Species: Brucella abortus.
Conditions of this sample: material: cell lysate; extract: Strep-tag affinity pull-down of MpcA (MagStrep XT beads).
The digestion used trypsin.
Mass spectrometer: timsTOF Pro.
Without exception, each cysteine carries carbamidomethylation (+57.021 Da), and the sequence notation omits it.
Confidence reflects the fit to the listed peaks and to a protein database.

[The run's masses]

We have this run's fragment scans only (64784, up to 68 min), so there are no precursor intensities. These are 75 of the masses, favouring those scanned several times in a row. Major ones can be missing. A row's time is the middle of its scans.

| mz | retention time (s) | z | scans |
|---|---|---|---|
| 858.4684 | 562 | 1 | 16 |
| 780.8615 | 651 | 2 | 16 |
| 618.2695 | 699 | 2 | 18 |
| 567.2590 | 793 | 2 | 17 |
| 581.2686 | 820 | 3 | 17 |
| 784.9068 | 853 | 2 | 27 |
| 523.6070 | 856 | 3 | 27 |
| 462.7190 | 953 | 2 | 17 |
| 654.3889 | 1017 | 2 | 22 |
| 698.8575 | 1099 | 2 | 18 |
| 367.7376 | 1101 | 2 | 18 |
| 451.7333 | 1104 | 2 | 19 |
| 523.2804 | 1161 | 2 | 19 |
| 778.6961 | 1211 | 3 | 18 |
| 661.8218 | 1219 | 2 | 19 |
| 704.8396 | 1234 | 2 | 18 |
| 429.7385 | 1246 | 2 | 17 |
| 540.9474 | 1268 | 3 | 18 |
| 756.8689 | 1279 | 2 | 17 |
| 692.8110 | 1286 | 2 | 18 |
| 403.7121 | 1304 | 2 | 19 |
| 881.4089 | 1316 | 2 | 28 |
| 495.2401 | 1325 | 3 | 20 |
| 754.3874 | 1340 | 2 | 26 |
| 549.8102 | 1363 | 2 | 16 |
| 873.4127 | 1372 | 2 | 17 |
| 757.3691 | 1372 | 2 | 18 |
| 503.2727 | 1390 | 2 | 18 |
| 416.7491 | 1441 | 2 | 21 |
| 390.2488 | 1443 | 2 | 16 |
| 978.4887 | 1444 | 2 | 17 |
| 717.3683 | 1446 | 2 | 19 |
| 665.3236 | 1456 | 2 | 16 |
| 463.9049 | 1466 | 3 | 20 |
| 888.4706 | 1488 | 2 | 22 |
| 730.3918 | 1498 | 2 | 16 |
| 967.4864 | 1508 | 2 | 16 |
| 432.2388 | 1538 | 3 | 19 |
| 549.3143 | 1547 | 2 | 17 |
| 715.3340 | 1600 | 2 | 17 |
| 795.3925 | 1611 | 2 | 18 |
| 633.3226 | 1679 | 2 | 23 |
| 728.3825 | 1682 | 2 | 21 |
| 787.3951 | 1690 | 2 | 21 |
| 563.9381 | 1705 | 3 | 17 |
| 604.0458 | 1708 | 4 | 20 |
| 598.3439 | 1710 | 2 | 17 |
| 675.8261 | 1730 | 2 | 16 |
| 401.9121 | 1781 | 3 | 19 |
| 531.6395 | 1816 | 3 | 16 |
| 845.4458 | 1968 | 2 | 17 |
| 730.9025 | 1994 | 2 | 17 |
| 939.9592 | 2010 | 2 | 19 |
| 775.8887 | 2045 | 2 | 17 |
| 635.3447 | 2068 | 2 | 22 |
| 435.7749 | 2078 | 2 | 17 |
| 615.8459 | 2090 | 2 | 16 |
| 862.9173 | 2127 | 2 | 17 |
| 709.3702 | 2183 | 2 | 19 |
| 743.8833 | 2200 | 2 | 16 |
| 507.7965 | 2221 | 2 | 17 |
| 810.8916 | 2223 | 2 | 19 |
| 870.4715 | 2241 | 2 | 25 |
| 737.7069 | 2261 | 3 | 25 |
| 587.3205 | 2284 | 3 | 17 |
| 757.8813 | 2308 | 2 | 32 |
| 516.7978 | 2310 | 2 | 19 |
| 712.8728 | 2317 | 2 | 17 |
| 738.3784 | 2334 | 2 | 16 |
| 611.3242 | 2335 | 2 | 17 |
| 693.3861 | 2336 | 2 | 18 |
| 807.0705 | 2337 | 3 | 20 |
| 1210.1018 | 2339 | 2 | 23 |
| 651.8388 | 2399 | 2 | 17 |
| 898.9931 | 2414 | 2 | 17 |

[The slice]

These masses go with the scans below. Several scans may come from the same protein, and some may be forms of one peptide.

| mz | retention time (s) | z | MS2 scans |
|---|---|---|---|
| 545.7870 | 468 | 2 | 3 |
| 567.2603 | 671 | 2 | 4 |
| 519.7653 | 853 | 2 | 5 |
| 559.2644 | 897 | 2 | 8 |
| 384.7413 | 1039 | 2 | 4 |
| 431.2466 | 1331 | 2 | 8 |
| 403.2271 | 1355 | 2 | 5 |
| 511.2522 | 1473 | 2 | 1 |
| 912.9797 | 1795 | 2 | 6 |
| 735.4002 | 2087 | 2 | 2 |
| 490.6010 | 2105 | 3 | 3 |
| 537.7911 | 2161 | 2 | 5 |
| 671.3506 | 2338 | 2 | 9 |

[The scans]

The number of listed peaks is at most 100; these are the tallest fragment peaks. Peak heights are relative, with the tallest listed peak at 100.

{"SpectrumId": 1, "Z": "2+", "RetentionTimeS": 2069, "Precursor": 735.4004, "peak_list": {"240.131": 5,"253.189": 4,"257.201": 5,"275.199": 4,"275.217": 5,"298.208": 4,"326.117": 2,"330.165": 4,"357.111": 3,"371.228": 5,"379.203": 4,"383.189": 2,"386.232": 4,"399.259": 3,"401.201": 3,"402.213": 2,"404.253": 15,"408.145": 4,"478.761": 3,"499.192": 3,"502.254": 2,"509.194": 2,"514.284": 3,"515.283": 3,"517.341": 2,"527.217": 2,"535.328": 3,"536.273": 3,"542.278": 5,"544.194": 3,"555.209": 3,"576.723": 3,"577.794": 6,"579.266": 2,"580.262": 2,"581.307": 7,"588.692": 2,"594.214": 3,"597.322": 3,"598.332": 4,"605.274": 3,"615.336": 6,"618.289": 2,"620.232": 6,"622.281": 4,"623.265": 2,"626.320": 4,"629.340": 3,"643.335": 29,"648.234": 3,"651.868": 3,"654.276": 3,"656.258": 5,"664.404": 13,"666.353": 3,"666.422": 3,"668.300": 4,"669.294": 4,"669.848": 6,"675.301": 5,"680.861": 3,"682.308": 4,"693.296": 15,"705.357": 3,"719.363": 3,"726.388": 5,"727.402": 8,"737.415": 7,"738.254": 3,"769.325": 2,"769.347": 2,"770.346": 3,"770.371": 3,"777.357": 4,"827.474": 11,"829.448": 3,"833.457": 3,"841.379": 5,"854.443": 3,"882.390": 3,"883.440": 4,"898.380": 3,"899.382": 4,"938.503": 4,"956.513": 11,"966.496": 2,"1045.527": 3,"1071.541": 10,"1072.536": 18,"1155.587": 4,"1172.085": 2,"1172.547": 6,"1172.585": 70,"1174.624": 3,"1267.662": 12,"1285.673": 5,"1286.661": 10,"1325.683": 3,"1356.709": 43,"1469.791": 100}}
Peak annotations: {"b3": 298.208, "int LTD": 330.165, "int IEK": 371.228, "b4": 399.259, "y3": 404.253, "int DEY": 408.145, "y7(2+)": 478.761, "b5": 514.284, "y4": 517.341, "y8(2+)": 536.273, "int DEYF": 555.209, "y9-H2O(2+)": 577.794, "a6": 615.336, "b6": 643.335, "y5": 664.404, "y11-H2O(2+)": 669.848, "precursor-H2O(2+)": 726.388, "y6": 827.474, "y7-H2O": 938.503, "y7": 956.513, "y8": 1071.541, "y9": 1172.585, "y10-H2O": 1267.662, "y10": 1285.673, "y11": 1356.709, "precursor": 1469.791}
Sequence: IALTDEYFIEKK (prob. 99%)
Protein: Citrate synthase (gltA, Q57CZ1)

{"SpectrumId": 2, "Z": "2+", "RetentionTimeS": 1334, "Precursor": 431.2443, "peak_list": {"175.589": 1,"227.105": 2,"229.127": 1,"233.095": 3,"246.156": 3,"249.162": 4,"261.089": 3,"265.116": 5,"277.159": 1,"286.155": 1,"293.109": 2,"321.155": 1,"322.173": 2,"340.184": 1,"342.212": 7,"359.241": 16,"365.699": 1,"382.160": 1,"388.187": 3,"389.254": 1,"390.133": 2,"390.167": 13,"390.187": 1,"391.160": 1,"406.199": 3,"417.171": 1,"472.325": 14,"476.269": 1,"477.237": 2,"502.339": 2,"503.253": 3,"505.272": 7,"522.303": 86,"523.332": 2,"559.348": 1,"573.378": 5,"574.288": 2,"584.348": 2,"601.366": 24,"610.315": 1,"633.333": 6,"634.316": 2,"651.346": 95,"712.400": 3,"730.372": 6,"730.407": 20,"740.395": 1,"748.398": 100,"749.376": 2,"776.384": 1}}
Peak annotations: {"int PE": 227.105, "y2-NH3": 229.127, "y2": 246.156, "b3-H2O": 322.173, "b3": 340.184, "y3-NH3": 342.212, "y3": 359.241, "y6-H2O(2+)": 365.699, "int EYI-H2O": 388.187, "int PEY": 390.167, "int EYI": 406.199, "int EYIA": 477.237, "b4": 503.253, "y4-NH3": 505.272, "y4": 522.303, "int PEYIA": 574.288, "y5-H2O": 633.333, "y5-NH3": 634.316, "y5": 651.346, "y6": 748.398}
Sequence: IPEYIAR (prob. 99%)
Protein: Citrate synthase (gltA, Q57CZ1)
Likely also present: MEELIAR (2+, m/z 431.23): b2 261.089, b3 390.133, y4 472.325, y5 601.366, y6 730.407

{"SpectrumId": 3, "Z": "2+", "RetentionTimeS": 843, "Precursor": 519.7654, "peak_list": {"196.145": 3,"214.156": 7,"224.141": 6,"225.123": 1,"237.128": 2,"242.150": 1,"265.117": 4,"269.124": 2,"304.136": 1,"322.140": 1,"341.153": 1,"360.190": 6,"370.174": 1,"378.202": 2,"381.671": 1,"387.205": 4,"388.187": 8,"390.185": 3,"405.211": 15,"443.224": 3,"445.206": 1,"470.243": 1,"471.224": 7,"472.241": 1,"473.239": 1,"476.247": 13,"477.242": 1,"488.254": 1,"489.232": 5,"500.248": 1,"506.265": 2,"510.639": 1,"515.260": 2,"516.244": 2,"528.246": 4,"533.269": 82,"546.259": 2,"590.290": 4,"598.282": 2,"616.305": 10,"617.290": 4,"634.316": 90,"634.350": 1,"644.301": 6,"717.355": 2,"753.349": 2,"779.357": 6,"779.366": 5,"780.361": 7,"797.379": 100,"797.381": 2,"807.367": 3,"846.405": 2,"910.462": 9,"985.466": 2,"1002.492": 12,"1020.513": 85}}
Peak annotations: {"a2": 214.156, "b2-H2O": 224.141, "b2-NH3": 225.123, "b2": 242.150, "int YT": 265.117, "int YTG": 322.140, "int LYT-H2O": 360.190, "int LYT": 378.202, "b3-H2O": 387.205, "b3-NH3": 388.187, "y7-H2O(2+)": 390.185, "b3": 405.211, "y4": 476.247, "b4-H2O": 488.254, "b4-NH3": 489.232, "b4": 506.265, "y5-H2O": 515.260, "y5-NH3": 516.244, "y5": 533.269, "b5-NH3": 546.259, "b6-H2O": 616.305, "b6-NH3": 617.290, "b6": 634.316, "b7-H2O": 717.355, "y7-H2O": 779.366, "y7-NH3": 780.361, "y7": 797.379, "b8-H2O": 846.405, "y8": 910.462}
Sequence: QLYTGATER (prob. 99%)
Protein: Citrate synthase (gltA, Q57CZ1)

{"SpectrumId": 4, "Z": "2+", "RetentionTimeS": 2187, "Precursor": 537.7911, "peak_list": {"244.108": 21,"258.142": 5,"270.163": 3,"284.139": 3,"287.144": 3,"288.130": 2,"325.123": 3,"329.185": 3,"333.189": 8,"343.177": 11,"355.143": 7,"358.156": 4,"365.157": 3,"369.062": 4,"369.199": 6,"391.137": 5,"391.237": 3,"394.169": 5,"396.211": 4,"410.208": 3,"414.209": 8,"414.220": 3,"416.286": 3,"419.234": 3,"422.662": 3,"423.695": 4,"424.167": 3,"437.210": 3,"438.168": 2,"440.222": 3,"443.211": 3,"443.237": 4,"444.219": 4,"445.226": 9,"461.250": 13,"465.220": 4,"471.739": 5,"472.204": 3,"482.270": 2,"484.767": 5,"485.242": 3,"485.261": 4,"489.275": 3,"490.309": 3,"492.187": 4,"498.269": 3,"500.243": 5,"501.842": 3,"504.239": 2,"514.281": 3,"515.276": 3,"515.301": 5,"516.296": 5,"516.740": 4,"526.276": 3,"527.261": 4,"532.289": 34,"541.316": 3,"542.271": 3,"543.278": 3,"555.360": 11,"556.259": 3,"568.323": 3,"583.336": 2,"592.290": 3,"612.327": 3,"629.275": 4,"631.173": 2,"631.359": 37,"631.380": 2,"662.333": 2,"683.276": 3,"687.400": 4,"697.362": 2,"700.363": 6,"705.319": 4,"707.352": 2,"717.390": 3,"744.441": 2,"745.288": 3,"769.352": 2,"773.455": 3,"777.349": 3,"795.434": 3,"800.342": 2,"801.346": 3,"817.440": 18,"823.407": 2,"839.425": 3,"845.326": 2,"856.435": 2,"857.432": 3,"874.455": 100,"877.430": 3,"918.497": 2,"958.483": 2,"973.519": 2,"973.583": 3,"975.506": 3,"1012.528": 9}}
Peak annotations: {"b3": 258.142, "y2": 333.189, "int VGW": 343.177, "y3-H2O": 443.237, "b4": 444.219, "y3": 461.250, "y4": 532.289, "y5": 631.359, "y6": 817.440, "y7-NH3": 857.432, "y7": 874.455, "y8": 973.519}
Sequence: TVGWVAQWK (prob. 99%)
Protein: Citrate synthase (gltA, Q57CZ1)

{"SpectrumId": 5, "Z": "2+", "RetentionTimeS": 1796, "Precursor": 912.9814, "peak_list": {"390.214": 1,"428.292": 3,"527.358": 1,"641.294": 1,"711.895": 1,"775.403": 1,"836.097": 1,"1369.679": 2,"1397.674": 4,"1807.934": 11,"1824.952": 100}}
Peak annotations: {"y4": 428.292, "y5": 527.358, "b11-NH3(2+)": 641.294, "a12": 1369.679, "b12": 1397.674, "precursor": 1824.952}
Sequence: QLYTGATERDYVPLAK (prob. 60%); something else (prob. 40%)
Protein: Citrate synthase (gltA, Q57CZ1), if the peptide is right

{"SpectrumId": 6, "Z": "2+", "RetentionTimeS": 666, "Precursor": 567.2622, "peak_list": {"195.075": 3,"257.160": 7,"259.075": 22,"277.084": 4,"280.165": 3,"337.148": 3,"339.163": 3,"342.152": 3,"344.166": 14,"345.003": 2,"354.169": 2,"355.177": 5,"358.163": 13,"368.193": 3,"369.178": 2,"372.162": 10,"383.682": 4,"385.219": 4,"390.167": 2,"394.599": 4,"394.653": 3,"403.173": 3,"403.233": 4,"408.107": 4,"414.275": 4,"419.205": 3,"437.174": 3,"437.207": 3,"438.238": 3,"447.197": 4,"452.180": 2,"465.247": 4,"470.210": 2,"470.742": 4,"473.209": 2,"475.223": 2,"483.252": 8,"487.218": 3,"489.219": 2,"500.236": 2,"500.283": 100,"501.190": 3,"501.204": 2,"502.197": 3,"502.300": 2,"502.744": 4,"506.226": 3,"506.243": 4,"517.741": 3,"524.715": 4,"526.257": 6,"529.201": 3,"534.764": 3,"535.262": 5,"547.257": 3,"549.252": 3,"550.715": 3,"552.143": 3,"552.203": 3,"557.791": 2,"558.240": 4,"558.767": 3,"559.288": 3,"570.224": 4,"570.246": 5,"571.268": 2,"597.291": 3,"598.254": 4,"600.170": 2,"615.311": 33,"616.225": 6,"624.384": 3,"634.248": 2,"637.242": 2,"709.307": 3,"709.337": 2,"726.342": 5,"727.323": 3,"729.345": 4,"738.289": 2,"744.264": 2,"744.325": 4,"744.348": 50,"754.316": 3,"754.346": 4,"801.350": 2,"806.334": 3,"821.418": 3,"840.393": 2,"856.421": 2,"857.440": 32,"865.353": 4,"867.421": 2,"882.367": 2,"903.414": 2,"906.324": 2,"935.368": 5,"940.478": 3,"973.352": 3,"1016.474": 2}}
Peak annotations: {"y2-H2O": 257.160, "b2-H2O": 259.075, "b2": 277.084, "int IED": 358.163, "b3-H2O": 372.162, "y3-H2O": 385.219, "b3": 390.167, "y3": 403.233, "y8-CH4SO(2+)": 470.742, "y4-NH3": 483.252, "y4": 500.283, "b4-H2O": 501.204, "y8(2+)": 502.744, "precursor-CH4SO(2+)": 535.262, "y5-H2O": 597.291, "y5": 615.311, "b5-H2O": 616.225, "b5": 634.248, "y6-H2O": 726.342, "y6-NH3": 727.323, "y6": 744.348, "y7-NH3": 840.393, "y7": 857.440, "y8-CH4SO": 940.478}
Sequence: EM[Oxidation]IEDPQQK (prob. 99%)
Protein: Citrate synthase (gltA, Q57CZ1)

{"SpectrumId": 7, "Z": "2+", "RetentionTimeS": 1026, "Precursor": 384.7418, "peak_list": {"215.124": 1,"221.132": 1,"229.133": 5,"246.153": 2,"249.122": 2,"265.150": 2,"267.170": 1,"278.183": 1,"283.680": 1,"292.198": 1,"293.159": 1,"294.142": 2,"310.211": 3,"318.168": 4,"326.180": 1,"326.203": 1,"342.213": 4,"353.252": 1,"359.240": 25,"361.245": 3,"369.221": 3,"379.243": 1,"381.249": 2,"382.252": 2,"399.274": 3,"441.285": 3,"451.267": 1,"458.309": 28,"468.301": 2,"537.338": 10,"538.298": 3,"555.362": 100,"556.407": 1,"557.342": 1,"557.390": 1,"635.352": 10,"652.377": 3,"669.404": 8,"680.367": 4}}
Peak annotations: {"y2": 246.153, "y5(2+)": 278.183, "b3-H2O": 293.159, "b3-NH3": 294.142, "int PVL": 310.211, "y3-NH3": 342.213, "y3": 359.240, "int PVLA": 381.249, "y4-NH3": 441.285, "y4": 458.309, "y5": 555.362, "y6-NH3": 652.377, "y6": 669.404}
Sequence: VNPVLAR (prob. 99%)
Protein: Citrate synthase (gltA, Q57CZ1)

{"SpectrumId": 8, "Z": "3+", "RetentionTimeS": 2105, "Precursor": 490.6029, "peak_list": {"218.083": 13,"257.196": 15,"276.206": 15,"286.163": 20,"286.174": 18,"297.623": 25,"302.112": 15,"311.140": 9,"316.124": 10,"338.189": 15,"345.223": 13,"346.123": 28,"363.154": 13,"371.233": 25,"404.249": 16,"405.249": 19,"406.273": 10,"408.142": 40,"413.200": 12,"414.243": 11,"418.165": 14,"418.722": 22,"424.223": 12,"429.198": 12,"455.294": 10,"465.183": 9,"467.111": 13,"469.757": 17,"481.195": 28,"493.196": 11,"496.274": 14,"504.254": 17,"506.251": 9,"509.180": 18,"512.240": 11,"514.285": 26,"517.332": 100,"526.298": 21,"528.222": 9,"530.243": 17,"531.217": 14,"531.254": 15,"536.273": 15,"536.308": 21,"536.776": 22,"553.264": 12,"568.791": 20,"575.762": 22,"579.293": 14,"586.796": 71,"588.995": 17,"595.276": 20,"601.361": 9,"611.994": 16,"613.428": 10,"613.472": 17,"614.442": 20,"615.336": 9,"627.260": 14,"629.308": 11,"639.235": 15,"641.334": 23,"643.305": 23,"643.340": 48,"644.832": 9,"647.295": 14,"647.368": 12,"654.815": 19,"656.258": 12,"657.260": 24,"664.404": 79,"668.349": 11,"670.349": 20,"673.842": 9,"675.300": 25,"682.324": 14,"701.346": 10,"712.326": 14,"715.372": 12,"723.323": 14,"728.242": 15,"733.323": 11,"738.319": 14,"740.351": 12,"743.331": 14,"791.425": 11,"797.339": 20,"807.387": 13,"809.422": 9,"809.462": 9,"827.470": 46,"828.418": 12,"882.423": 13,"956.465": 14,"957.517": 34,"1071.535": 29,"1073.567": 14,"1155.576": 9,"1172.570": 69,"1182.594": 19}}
The same neutral mass as scan 1, at another charge. The peaks in common include that scan's b6, y3, y4, y5, y6, y8, y8(2+) and y9.
Peak annotations: {"y2-H2O": 257.196, "int ALT": 286.174, "int TDE": 346.123, "y3": 404.249, "int DEY": 408.142, "y6(2+)": 414.243, "int YFI": 424.223, "y7-H2O(2+)": 469.757, "b5-H2O": 496.274, "b5": 514.285, "y4": 517.332, "y8(2+)": 536.273, "int EYFI": 553.264, "y9(2+)": 586.796, "a6": 615.336, "b6": 643.340, "y5-NH3": 647.368, "y5": 664.404, "y11-NH3(2+)": 670.349, "y6-H2O": 809.462, "y6": 827.470, "y8": 1071.535, "y9-NH3": 1155.576, "y9": 1172.570}
Sequence: IALTDEYFIEKK (prob. 99%)
Protein: Citrate synthase (gltA, Q57CZ1)

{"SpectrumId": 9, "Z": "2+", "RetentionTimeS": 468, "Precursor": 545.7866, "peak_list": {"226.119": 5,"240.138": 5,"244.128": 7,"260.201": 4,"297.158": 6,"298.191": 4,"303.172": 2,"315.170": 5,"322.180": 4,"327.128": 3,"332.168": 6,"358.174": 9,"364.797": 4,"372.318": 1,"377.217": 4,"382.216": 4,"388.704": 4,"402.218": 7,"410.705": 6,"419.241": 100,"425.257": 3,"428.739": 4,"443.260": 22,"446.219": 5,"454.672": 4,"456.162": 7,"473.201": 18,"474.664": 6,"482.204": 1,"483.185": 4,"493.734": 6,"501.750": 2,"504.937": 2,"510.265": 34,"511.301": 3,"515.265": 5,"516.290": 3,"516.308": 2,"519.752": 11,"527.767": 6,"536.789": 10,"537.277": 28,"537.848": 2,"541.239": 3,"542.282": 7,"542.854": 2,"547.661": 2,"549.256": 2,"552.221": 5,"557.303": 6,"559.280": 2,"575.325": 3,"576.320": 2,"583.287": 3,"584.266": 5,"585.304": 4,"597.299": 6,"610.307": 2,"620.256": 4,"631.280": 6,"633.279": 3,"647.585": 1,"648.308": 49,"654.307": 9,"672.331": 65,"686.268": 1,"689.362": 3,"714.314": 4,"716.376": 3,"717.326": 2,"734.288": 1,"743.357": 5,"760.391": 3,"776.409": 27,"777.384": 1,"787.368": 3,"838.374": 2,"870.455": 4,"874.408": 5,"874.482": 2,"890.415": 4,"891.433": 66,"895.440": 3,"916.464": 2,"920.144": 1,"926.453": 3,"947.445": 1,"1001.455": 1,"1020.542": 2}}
Peak annotations: {"int KD": 244.128, "b3-H2O": 297.158, "b3": 315.170, "int NDP": 327.128, "int DKN": 358.174, "y6(2+)": 388.704, "y3-NH3": 402.218, "y3": 419.241, "b4-H2O": 425.257, "b4": 443.260, "y7(2+)": 446.219, "int DKND": 473.201, "y8-NH3(2+)": 501.750, "y8(2+)": 510.265, "precursor-H2O(2+)": 536.789, "precursor-NH3(2+)": 537.277, "b5": 557.303, "y5-NH3": 631.280, "y5": 648.308, "b6": 672.331, "y6": 776.409, "y7-NH3": 874.408, "y7": 891.433, "b8": 916.464}
Sequence: AKDKNDPFR (prob. 99%)
Protein: Citrate synthase (gltA, Q57CZ1)

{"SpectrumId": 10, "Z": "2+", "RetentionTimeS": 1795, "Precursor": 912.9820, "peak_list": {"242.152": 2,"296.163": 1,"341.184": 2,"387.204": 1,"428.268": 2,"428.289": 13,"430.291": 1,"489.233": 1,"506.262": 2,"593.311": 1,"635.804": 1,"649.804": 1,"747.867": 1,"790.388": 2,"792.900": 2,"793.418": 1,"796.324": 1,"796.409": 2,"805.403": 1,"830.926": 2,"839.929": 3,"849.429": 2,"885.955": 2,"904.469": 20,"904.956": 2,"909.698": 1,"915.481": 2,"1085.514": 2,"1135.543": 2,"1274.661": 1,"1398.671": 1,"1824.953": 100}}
Peak annotations: {"b2": 242.152, "b3-H2O": 387.204, "y4": 428.289, "b4-NH3": 489.233, "b4": 506.262, "b11(2+)": 649.804, "b13(2+)": 747.867, "b15-H2O(2+)": 830.926, "b15(2+)": 839.929, "precursor-NH3(2+)": 904.469, "b10": 1135.543, "precursor": 1824.953}
Sequence: QLYTGATERDYVPLAK (prob. 90%)
Protein: Citrate synthase (gltA, Q57CZ1)

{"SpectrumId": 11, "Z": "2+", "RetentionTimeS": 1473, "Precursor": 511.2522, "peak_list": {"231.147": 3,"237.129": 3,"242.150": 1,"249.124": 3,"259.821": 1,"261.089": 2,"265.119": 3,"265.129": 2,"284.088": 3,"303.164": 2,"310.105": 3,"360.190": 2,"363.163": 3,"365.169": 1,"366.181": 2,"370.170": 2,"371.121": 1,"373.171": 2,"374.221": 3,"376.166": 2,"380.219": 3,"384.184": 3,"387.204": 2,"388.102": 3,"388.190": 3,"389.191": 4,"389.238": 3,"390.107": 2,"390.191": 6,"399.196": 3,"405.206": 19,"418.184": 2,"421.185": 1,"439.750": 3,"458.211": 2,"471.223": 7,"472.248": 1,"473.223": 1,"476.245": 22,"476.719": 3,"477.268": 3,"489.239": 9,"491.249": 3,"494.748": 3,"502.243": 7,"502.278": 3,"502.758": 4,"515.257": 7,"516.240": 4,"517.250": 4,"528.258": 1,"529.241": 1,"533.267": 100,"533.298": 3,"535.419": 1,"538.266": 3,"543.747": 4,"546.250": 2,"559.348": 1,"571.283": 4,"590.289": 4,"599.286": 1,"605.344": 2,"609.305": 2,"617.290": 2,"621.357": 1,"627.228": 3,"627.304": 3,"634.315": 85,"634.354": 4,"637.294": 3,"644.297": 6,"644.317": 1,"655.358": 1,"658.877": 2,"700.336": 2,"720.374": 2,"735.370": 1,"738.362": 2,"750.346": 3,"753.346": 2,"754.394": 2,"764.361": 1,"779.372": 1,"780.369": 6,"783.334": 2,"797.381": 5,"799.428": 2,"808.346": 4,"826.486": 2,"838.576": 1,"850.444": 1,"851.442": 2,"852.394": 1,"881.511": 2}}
Compared with scan 3, the neutral mass is about 17.03 Da lighter. Shared peaks include scan 3's y4, y5 and y7. Moved by the same mass: that scan's b3 to 388.190, b4 to 489.239, b6 to 617.290.
Peak annotations: {"int YT": 265.119, "a3": 360.190, "b3-H2O": 370.170, "y3-H2O": 387.204, "b3": 388.190, "y7-H2O(2+)": 390.191, "y7(2+)": 399.196, "y3": 405.206, "b4-H2O": 471.223, "y4": 476.245, "b4": 489.239, "precursor-H2O(2+)": 502.243, "y5-H2O": 515.257, "y5-NH3": 516.240, "y5": 533.267, "b5": 546.250, "b6-H2O": 599.286, "b6": 617.290, "y6": 634.315, "b7-H2O": 700.336, "y7-H2O": 779.372, "y7": 797.381}
Sequence: [Gln->pyro-Glu]-QLYTGATER (prob. 99%)
Protein: Citrate synthase (gltA, Q57CZ1)

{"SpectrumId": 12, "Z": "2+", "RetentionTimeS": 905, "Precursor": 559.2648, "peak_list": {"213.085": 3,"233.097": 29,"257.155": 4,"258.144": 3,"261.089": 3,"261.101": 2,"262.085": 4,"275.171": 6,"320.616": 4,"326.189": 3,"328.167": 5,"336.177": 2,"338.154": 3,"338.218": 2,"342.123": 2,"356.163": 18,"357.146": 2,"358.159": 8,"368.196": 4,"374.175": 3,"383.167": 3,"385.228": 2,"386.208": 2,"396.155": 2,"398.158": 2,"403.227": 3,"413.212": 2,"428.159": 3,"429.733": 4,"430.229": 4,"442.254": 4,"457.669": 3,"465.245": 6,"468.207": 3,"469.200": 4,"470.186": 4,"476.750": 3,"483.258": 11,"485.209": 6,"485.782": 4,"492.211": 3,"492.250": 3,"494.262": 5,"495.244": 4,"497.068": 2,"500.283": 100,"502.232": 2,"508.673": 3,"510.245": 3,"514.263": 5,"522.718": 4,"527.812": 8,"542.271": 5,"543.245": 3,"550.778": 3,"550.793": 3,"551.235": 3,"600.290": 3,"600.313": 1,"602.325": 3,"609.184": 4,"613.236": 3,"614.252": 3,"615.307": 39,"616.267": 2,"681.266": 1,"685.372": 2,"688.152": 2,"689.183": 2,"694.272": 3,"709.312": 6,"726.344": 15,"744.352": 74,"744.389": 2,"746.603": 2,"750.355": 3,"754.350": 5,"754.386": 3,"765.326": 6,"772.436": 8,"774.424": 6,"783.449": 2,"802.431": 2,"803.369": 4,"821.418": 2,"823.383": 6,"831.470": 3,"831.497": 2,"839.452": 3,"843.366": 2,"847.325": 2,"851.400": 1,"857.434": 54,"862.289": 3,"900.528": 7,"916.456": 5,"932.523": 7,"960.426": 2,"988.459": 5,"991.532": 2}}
Against scan 6, this peptide measures about 15.99 Da lighter. Shared peaks include scan 6's y3, y4, y5, y6 and y7. Moved by the same mass: that scan's b2 to 261.089, b3 to 374.175.
Peak annotations: {"int DP": 213.085, "a2": 233.097, "y2-NH3": 258.144, "b2": 261.089, "y2": 275.171, "b3-H2O": 356.163, "int IED": 358.159, "b3": 374.175, "y3-NH3": 386.208, "y3": 403.227, "int DPQQ": 469.200, "int EDPQ": 470.186, "y4-NH3": 483.258, "b4-H2O": 485.209, "y4": 500.283, "y5": 615.307, "y6-H2O": 726.344, "y6": 744.352, "b7": 843.366, "y7": 857.434, "y8": 988.459}
Sequence: EMIEDPQQK (prob. 99%)
Protein: Citrate synthase (gltA, Q57CZ1)

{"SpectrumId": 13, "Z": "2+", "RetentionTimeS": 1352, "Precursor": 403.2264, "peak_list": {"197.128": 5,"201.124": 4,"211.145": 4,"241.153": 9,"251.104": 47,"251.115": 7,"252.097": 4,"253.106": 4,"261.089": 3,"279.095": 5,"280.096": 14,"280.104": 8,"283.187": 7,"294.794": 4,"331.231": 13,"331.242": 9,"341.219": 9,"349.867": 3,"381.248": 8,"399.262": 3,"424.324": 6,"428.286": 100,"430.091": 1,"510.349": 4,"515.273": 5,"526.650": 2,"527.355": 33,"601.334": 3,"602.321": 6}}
Peak annotations: {"int VP": 197.128, "y2-NH3": 201.124, "int PL": 211.145, "a2": 251.104, "b2-H2O": 261.089, "b2": 279.095, "y3": 331.231, "int VPLA": 381.248, "y4": 428.286, "y5": 527.355}
Sequence: DYVPLAK (prob. 95%)
Protein: Citrate synthase (gltA, Q57CZ1)

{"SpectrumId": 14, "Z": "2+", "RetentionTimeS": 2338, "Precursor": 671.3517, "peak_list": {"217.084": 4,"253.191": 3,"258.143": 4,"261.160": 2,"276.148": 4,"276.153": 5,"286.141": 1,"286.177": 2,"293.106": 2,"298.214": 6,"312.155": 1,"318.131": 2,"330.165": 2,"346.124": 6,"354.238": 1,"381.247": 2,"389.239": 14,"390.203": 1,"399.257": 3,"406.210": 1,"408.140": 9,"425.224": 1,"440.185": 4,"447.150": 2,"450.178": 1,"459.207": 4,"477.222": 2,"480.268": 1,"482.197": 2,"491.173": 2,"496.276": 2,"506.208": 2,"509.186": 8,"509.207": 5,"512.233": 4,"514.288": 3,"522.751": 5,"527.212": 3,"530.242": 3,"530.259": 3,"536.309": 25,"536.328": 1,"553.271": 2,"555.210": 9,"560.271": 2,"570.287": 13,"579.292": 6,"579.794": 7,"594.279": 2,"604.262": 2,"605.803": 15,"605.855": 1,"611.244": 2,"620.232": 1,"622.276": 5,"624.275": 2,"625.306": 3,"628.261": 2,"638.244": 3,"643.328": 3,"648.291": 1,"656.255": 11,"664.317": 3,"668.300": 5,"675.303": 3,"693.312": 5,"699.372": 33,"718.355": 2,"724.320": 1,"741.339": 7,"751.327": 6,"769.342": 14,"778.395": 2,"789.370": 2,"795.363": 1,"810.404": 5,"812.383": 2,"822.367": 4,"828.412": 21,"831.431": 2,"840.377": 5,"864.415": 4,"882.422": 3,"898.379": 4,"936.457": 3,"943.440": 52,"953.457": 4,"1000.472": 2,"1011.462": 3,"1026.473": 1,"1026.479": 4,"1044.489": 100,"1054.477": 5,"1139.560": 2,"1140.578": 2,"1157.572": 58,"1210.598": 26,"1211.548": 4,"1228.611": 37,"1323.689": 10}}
Against scan 1, this peptide measures about 128.10 Da lighter. Shared peaks include scan 1's b3, b4, b5 and b6. Moved by the same mass: scan 1's y3 to 276.153 (y2 here), y4 to 389.239 (y3 here), y5 to 536.309 (y4 here), y6 to 699.372 (y5 here), y7 to 828.412 (y6 here).
Peak annotations: {"int TD": 217.084, "y2-H2O": 258.143, "int FI": 261.160, "y2": 276.153, "int ALT": 286.177, "b3": 298.214, "int LTD-H2O": 312.155, "int LTD": 330.165, "int TDE": 346.124, "b4-H2O": 381.247, "y3": 389.239, "int FIE": 390.203, "b4": 399.257, "int DEY": 408.140, "int EYF": 440.185, "int LTDE": 459.207, "b5-H2O": 496.276, "int TDEY": 509.186, "b5": 514.288, "y8(2+)": 522.751, "y4": 536.309, "int DEYF": 555.210, "y9-H2O(2+)": 570.287, "y9(2+)": 579.292, "y9(2+) isotope": 579.794, "y10-H2O(2+)": 605.803, "b6": 643.328, "y5": 699.372, "y6-H2O": 810.404, "y6": 828.412, "y7": 943.440, "b8": 953.457, "y8-H2O": 1026.479, "y8": 1044.489, "y9-H2O": 1139.560, "y9": 1157.572, "y10-H2O": 1210.598, "y10": 1228.611}
Sequence: IALTDEYFIEK (prob. 99%)
Protein: Citrate synthase (gltA, Q57CZ1)

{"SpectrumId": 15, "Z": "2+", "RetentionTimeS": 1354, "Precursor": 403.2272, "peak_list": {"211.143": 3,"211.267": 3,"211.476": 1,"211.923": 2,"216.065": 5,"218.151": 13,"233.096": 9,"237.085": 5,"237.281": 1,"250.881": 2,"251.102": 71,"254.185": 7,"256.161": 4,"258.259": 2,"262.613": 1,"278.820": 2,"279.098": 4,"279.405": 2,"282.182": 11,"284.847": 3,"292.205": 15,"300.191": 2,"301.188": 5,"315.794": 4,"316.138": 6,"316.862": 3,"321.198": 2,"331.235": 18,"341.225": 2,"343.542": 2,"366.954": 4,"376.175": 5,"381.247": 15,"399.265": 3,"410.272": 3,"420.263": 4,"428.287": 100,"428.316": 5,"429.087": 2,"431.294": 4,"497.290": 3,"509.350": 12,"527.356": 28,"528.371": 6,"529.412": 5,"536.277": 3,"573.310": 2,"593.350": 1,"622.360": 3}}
The same precursor as scan 13 and at about the same time. The peaks in common include that scan's b2, y3, y4 and y5.
Peak annotations: {"int PL": 211.143, "y2": 218.151, "a2": 251.102, "b2": 279.098, "int PLA": 282.182, "y3": 331.235, "y4": 428.287, "y5": 527.356}
Sequence: DYVPLAK (prob. 98%)
Protein: Citrate synthase (gltA, Q57CZ1)

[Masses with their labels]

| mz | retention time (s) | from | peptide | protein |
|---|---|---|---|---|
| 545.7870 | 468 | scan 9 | AKDKNDPFR | gltA |
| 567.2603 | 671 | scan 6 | EM[Oxidation]IEDPQQK | gltA |
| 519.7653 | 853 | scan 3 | QLYTGATER | gltA |
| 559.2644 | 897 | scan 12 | EMIEDPQQK | gltA |
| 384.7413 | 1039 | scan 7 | VNPVLAR | gltA |
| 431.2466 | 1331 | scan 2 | IPEYIAR | gltA |
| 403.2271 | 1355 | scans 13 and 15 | DYVPLAK | gltA |
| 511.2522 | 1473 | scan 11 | [Gln->pyro-Glu]-QLYTGATER | gltA |
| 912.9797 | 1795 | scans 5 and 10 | QLYTGATERDYVPLAK | gltA |
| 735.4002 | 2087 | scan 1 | IALTDEYFIEKK | gltA |
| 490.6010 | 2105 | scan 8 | IALTDEYFIEKK | gltA |
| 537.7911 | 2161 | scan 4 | TVGWVAQWK | gltA |
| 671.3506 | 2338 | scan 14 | IALTDEYFIEK | gltA |

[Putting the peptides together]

- Scans 1, 2, 3, 4, 6, 7, 8, 9, 10, 11, 12, 13, 14 and 15: 10 peptides of Citrate synthase (gltA, Q57CZ1). These scans cover residues 212-218, 285-300, 347-358, 390-407 and 413-428 of its 430 residues. Scan 5 may belong here too.